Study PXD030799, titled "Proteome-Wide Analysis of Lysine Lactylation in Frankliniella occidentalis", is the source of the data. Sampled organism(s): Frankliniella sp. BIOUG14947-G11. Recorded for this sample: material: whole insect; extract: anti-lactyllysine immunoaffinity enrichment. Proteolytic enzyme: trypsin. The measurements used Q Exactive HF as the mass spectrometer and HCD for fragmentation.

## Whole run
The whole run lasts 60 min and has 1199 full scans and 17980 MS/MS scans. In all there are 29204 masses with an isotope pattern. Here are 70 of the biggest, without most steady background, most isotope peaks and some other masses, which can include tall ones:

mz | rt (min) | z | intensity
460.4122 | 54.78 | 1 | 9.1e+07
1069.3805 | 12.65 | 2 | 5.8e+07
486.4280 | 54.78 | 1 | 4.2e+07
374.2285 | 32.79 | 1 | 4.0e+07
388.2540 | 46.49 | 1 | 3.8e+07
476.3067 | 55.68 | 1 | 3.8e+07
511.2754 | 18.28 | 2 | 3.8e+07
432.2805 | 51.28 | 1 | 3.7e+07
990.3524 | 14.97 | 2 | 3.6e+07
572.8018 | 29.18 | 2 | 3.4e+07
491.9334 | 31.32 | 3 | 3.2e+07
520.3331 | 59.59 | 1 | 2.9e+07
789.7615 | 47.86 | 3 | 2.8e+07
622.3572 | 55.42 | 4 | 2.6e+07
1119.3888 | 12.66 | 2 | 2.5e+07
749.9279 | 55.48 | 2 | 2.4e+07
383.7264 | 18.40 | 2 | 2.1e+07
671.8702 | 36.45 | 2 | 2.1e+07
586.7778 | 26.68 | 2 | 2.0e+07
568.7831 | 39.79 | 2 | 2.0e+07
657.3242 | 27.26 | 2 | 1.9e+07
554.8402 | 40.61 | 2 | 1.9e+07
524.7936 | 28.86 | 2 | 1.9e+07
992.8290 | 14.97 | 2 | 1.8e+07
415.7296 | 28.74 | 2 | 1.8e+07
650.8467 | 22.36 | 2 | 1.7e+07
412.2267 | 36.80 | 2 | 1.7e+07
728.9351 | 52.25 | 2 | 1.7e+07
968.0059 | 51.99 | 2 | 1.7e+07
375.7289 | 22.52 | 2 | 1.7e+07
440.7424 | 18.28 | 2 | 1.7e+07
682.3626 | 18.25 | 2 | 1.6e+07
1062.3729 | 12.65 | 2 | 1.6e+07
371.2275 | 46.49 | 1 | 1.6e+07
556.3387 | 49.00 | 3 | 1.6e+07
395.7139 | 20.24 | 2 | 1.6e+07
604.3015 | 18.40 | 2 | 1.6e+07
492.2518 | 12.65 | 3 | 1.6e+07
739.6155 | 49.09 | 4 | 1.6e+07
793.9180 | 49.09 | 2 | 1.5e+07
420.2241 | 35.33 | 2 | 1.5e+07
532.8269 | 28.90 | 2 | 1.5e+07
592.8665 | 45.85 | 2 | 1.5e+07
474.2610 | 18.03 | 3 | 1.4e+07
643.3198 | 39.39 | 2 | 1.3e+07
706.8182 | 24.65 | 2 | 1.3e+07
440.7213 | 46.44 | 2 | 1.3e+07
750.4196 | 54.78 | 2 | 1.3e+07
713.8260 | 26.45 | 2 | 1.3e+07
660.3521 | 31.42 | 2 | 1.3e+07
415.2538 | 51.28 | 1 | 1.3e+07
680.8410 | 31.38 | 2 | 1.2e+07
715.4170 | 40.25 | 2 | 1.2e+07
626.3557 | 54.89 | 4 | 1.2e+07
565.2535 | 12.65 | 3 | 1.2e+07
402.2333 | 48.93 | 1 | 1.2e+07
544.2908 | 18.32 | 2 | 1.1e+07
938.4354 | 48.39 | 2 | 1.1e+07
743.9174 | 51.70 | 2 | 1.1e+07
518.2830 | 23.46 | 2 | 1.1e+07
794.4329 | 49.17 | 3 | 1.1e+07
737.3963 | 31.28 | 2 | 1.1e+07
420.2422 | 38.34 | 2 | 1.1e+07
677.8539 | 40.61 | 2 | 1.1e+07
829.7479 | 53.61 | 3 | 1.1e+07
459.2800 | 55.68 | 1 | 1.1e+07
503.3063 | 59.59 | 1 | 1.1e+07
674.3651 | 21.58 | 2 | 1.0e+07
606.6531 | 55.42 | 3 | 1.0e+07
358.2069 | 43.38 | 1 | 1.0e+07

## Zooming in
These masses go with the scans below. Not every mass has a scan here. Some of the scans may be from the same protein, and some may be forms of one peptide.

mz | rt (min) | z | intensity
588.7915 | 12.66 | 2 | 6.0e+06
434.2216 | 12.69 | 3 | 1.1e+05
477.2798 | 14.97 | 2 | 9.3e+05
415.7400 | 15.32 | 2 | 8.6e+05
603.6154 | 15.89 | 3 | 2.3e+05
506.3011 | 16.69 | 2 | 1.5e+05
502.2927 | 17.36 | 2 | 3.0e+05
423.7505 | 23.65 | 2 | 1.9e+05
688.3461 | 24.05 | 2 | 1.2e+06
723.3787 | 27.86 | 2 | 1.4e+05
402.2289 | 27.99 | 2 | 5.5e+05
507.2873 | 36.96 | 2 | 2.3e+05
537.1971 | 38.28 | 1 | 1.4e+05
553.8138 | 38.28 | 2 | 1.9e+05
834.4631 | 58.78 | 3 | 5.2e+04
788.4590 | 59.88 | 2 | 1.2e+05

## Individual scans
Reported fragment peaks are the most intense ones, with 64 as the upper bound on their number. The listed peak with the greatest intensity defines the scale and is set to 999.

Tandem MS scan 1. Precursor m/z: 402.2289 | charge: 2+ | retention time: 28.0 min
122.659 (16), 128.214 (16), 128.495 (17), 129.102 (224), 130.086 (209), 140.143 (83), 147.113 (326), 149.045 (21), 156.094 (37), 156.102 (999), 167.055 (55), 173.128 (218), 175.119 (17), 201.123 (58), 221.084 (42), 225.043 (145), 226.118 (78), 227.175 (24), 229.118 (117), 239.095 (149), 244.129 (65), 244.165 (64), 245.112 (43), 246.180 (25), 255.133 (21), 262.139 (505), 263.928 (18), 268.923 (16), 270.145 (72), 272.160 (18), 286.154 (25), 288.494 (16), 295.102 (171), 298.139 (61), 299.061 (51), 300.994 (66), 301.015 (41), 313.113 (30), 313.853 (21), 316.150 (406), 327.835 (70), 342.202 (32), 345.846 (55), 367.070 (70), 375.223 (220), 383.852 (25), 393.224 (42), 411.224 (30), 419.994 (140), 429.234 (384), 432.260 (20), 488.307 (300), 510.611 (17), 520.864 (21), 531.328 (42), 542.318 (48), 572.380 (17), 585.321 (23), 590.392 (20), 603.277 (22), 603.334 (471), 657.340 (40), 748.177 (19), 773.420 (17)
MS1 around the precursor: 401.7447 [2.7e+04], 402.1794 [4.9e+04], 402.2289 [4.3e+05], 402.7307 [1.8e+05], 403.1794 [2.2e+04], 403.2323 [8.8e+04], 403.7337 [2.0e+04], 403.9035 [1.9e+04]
Candidate peptides:
1. SLDLIDK (0.95)
Annotated peaks: 262.139: y2, 603.334: y5, 316.150: b3, 429.234: b4, 147.113: y1, 488.307: y4, 129.102: y1-18, 375.223: y3, 173.128: a2, 130.086: y1-17, 229.118: LD internal, 244.129: y2-18, 298.139: b3-18, 201.123: b2, 542.318: b5, 245.112: y2-17, 393.224: p-18^2, 657.340: b6, 342.202: LDL internal, 411.224: b4-18, 227.175: LI internal, 585.321: y5-18

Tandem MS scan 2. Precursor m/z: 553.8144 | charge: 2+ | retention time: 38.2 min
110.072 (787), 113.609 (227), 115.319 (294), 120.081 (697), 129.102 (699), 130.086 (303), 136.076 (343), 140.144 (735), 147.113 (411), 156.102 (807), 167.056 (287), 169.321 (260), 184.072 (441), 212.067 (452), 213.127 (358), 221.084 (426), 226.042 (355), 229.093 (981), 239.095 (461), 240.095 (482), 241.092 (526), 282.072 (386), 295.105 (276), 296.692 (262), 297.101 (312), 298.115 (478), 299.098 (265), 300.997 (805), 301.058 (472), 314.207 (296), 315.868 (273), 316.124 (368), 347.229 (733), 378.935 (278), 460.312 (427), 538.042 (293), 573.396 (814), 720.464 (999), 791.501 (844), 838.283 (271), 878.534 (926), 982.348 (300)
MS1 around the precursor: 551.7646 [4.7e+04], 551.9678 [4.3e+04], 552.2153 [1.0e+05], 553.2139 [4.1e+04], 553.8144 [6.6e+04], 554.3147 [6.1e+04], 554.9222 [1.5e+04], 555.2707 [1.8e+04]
Candidate peptides:
1. NNSAFLLK[Lactyl]K (0.90)
Annotated peaks: 720.464: y5, 229.093: b2, 878.534: y7, 791.501: y6, 573.396: y4, 347.229: y2, 129.102: y1-18, 120.081: immonium F, 298.115: b3-18, 212.067: b2-17, 460.312: y3, 147.113: y1, 316.124: b3, 130.086: y1-17, 314.207: LK[Lactyl] internal, 299.098: b3-17

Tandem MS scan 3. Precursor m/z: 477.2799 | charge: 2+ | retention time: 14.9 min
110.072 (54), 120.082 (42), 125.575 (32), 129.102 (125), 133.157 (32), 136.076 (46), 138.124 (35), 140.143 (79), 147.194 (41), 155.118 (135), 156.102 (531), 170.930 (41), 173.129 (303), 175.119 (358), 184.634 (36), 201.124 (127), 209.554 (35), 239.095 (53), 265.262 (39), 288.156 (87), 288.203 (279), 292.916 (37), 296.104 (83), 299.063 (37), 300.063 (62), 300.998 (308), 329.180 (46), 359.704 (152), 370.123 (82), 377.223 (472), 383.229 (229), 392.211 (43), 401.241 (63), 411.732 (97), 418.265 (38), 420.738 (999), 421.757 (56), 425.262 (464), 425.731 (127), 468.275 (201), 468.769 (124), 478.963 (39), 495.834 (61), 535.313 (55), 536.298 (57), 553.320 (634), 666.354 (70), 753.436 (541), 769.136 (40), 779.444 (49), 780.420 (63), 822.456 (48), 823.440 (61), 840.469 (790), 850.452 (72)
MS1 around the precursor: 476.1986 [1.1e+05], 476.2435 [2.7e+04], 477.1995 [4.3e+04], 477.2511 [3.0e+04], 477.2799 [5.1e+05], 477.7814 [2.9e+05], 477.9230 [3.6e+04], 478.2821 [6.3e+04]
Candidate peptides:
1. LSK[Lactyl]QHLR (0.90)
Annotated peaks: 420.738: y6^2, 840.469: y6, 553.320: y4, 753.436: y5, 377.223: y5^2, 425.262: y3, 175.119: y1, 173.129: a2, 288.203: y2, 383.229: b3-18, 468.275: p-18^2, 201.124: b2, 468.769: p-17^2, 411.732: y6-18^2, 288.156: SK[Lactyl] internal, 666.354: b5, 401.241: b3, 823.440: y6-17, 536.298: y4-17, 535.313: y4-18, 110.072: immonium H, 779.444: b6, 822.456: y6-18, 329.180: K[Lactyl]Q internal

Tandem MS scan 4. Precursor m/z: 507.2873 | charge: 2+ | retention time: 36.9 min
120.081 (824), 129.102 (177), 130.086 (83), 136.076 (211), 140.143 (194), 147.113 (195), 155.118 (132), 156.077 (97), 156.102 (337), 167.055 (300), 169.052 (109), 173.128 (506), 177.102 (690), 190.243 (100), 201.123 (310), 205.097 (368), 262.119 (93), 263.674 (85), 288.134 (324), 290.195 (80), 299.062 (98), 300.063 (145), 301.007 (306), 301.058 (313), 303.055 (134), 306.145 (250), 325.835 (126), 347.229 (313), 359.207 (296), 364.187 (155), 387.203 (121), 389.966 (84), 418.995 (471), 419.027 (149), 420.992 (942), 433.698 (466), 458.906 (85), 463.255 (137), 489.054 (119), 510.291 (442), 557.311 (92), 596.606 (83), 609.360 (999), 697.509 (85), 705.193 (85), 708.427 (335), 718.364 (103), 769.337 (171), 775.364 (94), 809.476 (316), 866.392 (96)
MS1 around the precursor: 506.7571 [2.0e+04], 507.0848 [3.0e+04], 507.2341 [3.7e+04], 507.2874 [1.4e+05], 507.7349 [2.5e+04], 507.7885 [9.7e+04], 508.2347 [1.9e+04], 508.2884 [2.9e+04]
Candidate peptides:
1. GFTVVYK[Lactyl]K (0.90)
Annotated peaks: 609.360: y4, 120.081: immonium F, 177.102: a2, 173.128: TV-28 internal, 510.291: y3, 205.097: b2, 708.427: y5, 288.134: b3-18, 809.476: y6, 347.229: y2, 201.123: TV internal, 306.145: b3, 136.076: immonium Y, 147.113: y1, 129.102: y1-18, 364.187: YK[Lactyl] internal, 463.255: VYK[Lactyl] internal, 387.203: b4-18, 130.086: y1-17

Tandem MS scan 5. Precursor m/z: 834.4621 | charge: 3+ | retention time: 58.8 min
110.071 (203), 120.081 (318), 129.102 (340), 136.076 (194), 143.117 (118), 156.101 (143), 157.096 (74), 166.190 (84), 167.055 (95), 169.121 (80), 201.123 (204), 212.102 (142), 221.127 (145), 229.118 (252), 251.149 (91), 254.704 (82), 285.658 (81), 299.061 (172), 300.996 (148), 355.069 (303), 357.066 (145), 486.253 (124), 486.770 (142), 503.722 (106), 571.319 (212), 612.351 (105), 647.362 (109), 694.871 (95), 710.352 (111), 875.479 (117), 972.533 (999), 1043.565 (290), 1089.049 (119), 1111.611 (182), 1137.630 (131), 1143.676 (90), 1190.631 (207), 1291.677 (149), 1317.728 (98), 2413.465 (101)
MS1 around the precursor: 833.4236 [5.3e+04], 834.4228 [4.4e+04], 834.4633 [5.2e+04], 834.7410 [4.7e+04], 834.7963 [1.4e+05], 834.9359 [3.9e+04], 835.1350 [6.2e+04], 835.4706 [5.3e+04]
Candidate peptides:
1. VETGVIKPGMVVTFAPANITTEVK (0.90)
Annotated peaks: 972.533: y9, 129.102: y1-18, 120.081: immonium F, 1043.565: y10, 229.118: b2, 1190.631: y11, 201.123: a2, 1111.611: b11, 1291.677: y12, 486.770: y9^2, 486.253: b5, 875.479: y8, 647.362: b13-18^2, 157.096: GV internal

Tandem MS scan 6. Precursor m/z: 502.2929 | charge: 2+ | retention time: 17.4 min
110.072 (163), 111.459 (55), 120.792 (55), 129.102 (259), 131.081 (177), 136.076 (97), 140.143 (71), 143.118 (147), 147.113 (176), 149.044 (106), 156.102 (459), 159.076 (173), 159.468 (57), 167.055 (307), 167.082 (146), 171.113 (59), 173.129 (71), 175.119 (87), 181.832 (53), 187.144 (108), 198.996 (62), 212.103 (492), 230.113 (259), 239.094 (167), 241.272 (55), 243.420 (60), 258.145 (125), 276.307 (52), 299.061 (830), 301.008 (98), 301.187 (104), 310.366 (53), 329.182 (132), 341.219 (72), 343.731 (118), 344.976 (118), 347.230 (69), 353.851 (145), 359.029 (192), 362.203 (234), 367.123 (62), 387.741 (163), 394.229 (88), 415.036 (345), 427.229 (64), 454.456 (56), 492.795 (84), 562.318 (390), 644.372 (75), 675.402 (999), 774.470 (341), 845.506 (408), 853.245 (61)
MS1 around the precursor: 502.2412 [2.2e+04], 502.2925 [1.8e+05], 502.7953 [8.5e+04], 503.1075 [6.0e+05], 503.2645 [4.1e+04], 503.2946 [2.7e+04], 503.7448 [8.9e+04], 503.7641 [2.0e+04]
Candidate peptides:
1. ASAVLK[Lactyl]SQK (0.90)
Annotated peaks: 675.402: y5, 212.103: b3-18, 845.506: y7, 562.318: y4, 774.470: y6, 129.102: y1-18, 230.113: b3, 362.203: y3, 131.081: a2, 147.113: y1, 159.076: b2, 387.741: y6^2, 143.118: AV-28 internal, 329.182: b4, 258.145: y2-17, 301.187: a4, 171.113: AV internal

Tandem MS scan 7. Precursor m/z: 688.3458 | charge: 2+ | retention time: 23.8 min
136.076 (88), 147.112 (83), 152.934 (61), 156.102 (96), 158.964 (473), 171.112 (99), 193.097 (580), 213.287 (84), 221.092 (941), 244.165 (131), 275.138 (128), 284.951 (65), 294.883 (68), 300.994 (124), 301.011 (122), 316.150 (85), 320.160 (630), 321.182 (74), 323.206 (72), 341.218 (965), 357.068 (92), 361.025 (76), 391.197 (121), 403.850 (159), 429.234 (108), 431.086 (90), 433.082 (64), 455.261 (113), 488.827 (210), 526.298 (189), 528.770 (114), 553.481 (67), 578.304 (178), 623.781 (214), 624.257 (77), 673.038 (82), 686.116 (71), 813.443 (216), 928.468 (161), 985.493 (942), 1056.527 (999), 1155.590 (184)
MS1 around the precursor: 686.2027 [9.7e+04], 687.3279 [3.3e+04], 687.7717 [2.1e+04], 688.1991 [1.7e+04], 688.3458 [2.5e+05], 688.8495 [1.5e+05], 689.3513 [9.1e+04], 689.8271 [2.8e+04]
Candidate peptides:
1. GYVAGDSK[Lactyl]ANPPK (0.90)
Annotated peaks: 1056.527: y10, 341.218: y3, 985.493: y9, 221.092: b2, 320.160: b3, 193.097: a2, 813.443: y7, 526.298: y5, 1155.590: y11, 578.304: y11^2, 928.468: y8, 244.165: y2, 391.197: b4, 528.770: y10^2, 455.261: y4, 171.112: VA internal, 136.076: immonium Y, 147.112: y1, 323.206: y3-18

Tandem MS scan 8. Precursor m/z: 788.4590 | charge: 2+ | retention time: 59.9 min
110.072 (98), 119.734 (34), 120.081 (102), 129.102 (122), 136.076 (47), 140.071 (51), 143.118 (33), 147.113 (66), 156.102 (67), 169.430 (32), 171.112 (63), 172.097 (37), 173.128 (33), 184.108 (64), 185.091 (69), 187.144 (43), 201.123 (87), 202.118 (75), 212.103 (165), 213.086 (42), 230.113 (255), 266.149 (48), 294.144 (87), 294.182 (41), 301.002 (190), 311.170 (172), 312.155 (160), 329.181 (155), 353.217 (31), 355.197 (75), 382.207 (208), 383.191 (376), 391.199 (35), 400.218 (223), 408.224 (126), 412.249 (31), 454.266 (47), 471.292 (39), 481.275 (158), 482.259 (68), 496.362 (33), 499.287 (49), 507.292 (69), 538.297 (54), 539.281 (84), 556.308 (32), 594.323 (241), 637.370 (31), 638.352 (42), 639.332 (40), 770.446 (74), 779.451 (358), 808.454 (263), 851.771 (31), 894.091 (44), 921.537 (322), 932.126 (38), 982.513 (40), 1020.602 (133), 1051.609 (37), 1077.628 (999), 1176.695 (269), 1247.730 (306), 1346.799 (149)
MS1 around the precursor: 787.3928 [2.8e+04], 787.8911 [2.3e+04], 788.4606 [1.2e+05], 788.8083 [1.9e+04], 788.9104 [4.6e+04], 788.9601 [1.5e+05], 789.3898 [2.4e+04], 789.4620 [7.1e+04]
Candidate peptides:
1. QTVAVGVIK[hydroxyisobutyryl]SVNFK (0.90)
Annotated peaks: 1077.628: y9, 383.191: b4-17, 779.451: p-18^2, 921.537: y7, 1247.730: y11, 1176.695: y10, 808.454: y6, 230.113: b2, 594.323: y5, 400.218: b4, 382.207: b4-18, 311.170: b3-18, 212.103: b2-18, 312.155: b3-17, 481.275: b5-18, 329.181: b3, 1346.799: y12, 1020.602: y8, 408.224: y3, 129.102: y1-18, 120.081: immonium F, 201.123: TV internal, 539.281: b6-17, 202.118: a2, 507.292: y4, 482.259: b5-17, 147.113: y1, 171.112: VA internal, 538.297: b6-18, 499.287: b5, 638.352: b7-17, 213.086: b2-17, 294.182: y2, 471.292: a5, 1051.609: b10-18, 391.199: y3-17, 173.128: TV-28 internal, 143.118: VA-28 internal, 556.308: b6, 637.370: b7-18

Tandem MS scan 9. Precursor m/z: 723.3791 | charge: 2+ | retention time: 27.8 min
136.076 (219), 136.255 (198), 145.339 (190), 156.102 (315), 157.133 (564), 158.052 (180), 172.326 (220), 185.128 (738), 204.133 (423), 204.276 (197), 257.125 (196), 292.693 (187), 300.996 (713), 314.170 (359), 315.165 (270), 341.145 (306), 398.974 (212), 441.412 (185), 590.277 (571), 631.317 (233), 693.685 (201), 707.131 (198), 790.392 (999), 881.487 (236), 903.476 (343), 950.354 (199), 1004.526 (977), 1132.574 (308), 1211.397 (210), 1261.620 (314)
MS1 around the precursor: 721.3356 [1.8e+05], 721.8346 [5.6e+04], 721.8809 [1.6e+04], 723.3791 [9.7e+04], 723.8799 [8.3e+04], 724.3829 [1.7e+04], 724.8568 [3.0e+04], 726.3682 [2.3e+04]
Candidate peptides:
1. LAEQTLK[Lactyl]EQEGK (0.90)
Annotated peaks: 790.392: y6, 1004.526: y8, 185.128: b2, 590.277: y5, 157.133: a2, 204.133: y2, 314.170: b3, 903.476: y7, 1261.620: y10, 1132.574: y9, 315.165: y3-18, 631.317: y10^2

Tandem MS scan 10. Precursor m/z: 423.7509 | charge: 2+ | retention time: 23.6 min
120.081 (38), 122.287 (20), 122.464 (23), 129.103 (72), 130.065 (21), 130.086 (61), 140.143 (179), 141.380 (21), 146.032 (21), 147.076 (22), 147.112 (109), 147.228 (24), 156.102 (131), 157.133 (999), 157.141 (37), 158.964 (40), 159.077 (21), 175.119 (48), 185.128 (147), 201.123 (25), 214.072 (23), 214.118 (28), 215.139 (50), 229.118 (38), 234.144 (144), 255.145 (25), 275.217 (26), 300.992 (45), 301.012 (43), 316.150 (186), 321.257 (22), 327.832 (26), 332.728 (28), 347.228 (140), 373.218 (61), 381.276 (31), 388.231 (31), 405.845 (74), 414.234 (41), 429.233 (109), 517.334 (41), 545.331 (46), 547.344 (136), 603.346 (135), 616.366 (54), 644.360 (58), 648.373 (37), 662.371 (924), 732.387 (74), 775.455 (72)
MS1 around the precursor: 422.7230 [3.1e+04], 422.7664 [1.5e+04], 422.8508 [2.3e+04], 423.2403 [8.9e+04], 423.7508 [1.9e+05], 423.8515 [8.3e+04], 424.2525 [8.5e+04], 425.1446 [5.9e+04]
Candidate peptides:
1. AIDK[Lactyl]LSK (0.70)
2. ALDSILSK (0.05)
The evidence is split between these peptides.
Annotated peaks for the first candidate: 157.133: a2, 662.371: y5, 316.150: DK[Lactyl] internal, 185.128: b2, 234.144: y2, 347.228: y3, 547.344: y4, 147.112: y1, 429.233: IDK[Lactyl] internal, 775.455: y6, 129.103: y1-18, 130.086: y1-17, 644.360: y5-18, 229.118: ID internal, 388.231: y6^2, 201.123: LS internal

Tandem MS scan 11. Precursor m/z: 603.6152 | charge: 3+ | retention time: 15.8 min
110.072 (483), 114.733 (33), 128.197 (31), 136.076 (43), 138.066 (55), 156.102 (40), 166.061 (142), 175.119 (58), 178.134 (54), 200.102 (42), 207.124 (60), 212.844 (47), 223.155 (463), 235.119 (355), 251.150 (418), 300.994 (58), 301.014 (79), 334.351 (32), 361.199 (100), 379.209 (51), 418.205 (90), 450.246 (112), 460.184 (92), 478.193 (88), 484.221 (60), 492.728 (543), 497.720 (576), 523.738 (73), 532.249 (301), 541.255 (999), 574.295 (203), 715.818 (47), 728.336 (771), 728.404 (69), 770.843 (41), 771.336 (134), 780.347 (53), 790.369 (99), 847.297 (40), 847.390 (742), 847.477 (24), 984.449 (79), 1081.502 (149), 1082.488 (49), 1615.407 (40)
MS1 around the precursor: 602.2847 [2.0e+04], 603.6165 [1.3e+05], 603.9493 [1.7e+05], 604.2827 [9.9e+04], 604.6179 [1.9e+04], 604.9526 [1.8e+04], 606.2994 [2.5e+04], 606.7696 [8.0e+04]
Candidate peptides:
1. HIQAYDPHGGK[Lactyl]DNER (0.80)
Annotated peaks: 541.255: y9^2, 728.336: b6, 847.390: y7, 492.728: y8^2, 110.072: immonium H, 223.155: a2, 251.150: b2, 235.119: PH internal, 532.249: y9-18^2, 1081.502: y9, 771.336: y13-17^2, 450.246: b4, 361.199: b3-18, 790.369: y6, 418.205: y3, 478.193: QAYD internal, 984.449: y8, 207.124: PH-28 internal, 175.119: y1, 379.209: b3, 715.818: y12^2, 136.076: immonium Y, 200.102: QA internal, 770.843: y13-18^2

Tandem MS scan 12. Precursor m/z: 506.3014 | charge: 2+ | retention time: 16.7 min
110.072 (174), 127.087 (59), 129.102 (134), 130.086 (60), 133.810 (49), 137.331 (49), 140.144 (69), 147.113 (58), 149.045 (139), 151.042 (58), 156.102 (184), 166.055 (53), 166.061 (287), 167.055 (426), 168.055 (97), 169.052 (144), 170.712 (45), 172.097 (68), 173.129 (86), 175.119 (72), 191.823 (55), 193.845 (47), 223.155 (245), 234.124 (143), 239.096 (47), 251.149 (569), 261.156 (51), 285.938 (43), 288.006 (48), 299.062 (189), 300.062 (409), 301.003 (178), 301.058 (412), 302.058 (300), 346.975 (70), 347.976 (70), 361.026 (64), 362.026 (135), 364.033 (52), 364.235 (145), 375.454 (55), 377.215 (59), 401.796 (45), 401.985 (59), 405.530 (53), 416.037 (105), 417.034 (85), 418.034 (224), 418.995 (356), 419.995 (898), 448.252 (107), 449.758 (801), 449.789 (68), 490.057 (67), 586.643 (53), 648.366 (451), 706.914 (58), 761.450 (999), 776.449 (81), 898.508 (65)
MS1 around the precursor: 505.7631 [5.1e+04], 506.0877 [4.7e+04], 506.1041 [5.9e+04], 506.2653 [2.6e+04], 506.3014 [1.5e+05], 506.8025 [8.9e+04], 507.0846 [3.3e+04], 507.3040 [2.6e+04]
Candidate peptides:
1. IHIK[Lactyl]ATTR (0.90)
Annotated peaks: 761.450: y6, 449.758: y7^2, 251.149: b2, 648.366: y5, 223.155: a2, 110.072: immonium H, 364.235: b3, 448.252: y4, 175.119: y1, 898.508: y7, 377.215: y3

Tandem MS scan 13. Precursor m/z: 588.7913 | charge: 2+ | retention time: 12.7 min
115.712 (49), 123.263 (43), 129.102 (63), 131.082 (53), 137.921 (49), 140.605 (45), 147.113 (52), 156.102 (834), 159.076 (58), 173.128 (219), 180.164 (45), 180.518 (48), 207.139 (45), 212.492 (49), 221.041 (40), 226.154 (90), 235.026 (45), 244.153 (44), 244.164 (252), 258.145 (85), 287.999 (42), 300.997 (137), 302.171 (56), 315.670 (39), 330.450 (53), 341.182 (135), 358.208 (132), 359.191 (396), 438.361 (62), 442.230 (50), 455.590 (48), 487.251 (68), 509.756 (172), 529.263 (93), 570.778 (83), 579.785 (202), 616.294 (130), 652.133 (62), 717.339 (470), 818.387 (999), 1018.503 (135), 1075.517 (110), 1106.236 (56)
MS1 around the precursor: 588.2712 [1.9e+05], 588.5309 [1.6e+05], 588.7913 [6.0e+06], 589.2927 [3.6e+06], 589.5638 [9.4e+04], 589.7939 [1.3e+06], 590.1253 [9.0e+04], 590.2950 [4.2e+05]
Candidate peptides:
1. TGK[Lactyl]TTEENPK (0.90)
Annotated peaks: 818.387: y7, 717.339: y6, 359.191: b3, 244.164: y2, 579.785: p-18^2, 509.756: y8^2, 341.182: b3-18, 1018.503: y8, 358.208: y3, 616.294: y5, 1075.517: y9, 529.263: y9-18^2, 226.154: y2-18, 258.145: GK[Lactyl] internal, 487.251: y4, 129.102: y1-18, 159.076: b2, 302.171: K[Lactyl]T internal, 131.082: a2, 147.113: y1, 442.230: b4-18

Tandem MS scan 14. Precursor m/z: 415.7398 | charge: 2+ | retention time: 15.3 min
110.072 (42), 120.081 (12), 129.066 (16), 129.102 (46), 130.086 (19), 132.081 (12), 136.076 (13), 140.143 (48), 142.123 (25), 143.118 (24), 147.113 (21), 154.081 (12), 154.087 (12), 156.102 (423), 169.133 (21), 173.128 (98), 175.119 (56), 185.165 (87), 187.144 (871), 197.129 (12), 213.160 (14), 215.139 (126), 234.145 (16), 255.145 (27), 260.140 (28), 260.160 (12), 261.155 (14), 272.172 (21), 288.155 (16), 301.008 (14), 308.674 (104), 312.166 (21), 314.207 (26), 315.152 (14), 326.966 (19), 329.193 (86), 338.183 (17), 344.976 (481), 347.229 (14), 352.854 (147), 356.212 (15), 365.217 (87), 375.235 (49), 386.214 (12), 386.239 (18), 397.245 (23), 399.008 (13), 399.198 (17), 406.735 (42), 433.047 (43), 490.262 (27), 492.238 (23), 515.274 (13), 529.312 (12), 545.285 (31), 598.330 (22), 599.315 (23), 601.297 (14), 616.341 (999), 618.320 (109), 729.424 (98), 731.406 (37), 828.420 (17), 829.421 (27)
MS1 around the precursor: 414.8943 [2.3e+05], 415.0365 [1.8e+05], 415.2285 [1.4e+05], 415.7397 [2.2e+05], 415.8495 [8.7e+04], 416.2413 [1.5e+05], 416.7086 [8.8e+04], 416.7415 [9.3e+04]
Candidate peptides:
1. TLK[Lactyl]SGPR (0.90)
Annotated peaks: 616.341: y5, 187.144: a2, 215.139: b2, 308.674: y5^2, 729.424: y6, 365.217: y6^2, 329.193: y3, 175.119: y1, 406.735: p-18^2, 255.145: y2-17, 314.207: LK[Lactyl] internal, 599.315: y5-17, 397.245: b3-18, 598.330: y5-18, 272.172: y2, 312.166: y3-17, 399.198: y4-17, 288.155: K[Lactyl]S internal, 356.212: y6-18^2, 197.129: b2-18, 260.160: K[Lactyl]S-28 internal

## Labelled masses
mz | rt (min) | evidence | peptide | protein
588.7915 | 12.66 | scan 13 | TGK[Lactyl]TTEENPK | Elongation factor 1-alpha (A0A6J1TCL7)
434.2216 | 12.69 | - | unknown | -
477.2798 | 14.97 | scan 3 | LSK[Lactyl]QHLR | Glutamine synthetase (A0A6J1TKB2)
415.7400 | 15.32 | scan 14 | TLK[Lactyl]SGPR | Large ribosomal subunit protein eL28 (A0A6J1S8K5)
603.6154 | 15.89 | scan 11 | HIQAYDPHGGK[Lactyl]DNER (uncertain) | Glutamine synthetase (A0A6J1TKB2), if the peptide is right
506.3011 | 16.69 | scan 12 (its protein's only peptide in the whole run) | IHIK[Lactyl]ATTR | Neuroglian isoform X1 (A0A6J1RZX4) (rests on one peptide)
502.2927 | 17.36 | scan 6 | ASAVLK[Lactyl]SQK | Large ribosomal subunit protein eL28 (A0A6J1S8K5)
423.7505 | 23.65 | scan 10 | AIDK[Lactyl]LSK (uncertain) | Glutamine synthetase (A0A6J1TKB2), if the peptide is right
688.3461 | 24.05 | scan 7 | GYVAGDSK[Lactyl]ANPPK | Elongation factor 1-alpha (A0A6J1TCL7)
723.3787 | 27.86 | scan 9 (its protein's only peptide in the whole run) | LAEQTLK[Lactyl]EQEGK | peptide-methionine (S)-S-oxide reductase (A0A6J1SD96) (rests on one peptide)
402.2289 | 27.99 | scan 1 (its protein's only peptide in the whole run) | SLDLIDK | Uncharacterized protein LOC127750926 (A0A9C6XT30) (rests on one peptide)
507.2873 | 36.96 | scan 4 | GFTVVYK[Lactyl]K | Large ribosomal subunit protein eL28 (A0A6J1S8K5)
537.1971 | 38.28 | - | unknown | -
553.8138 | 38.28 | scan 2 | NNSAFLLK[Lactyl]K | Large ribosomal subunit protein eL28 (A0A6J1S8K5)
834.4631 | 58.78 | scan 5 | VETGVIKPGMVVTFAPANITTEVK | Elongation factor 1-alpha (A0A6J1TCL7)
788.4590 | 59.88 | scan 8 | QTVAVGVIK[hydroxyisobutyryl]SVNFK | Elongation factor 1-alpha (A0A6J1TCL7)

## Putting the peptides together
- Scans 2, 4, 6 and 14: 4 peptides of Large ribosomal subunit protein eL28 (LOC113205831, A0A6J1S8K5, Frankliniella occidentalis). These scans cover residues 12-20, 61-68, 83-89 and 116-124 of its 138 residues.
- Scans 5, 7, 8 and 13: 4 peptides of Elongation factor 1-alpha (LOC113215584, A0A6J1TCL7, Frankliniella occidentalis). These scans cover residues 267-290, 323-335, 383-392 and 431-444 of its 462 residues.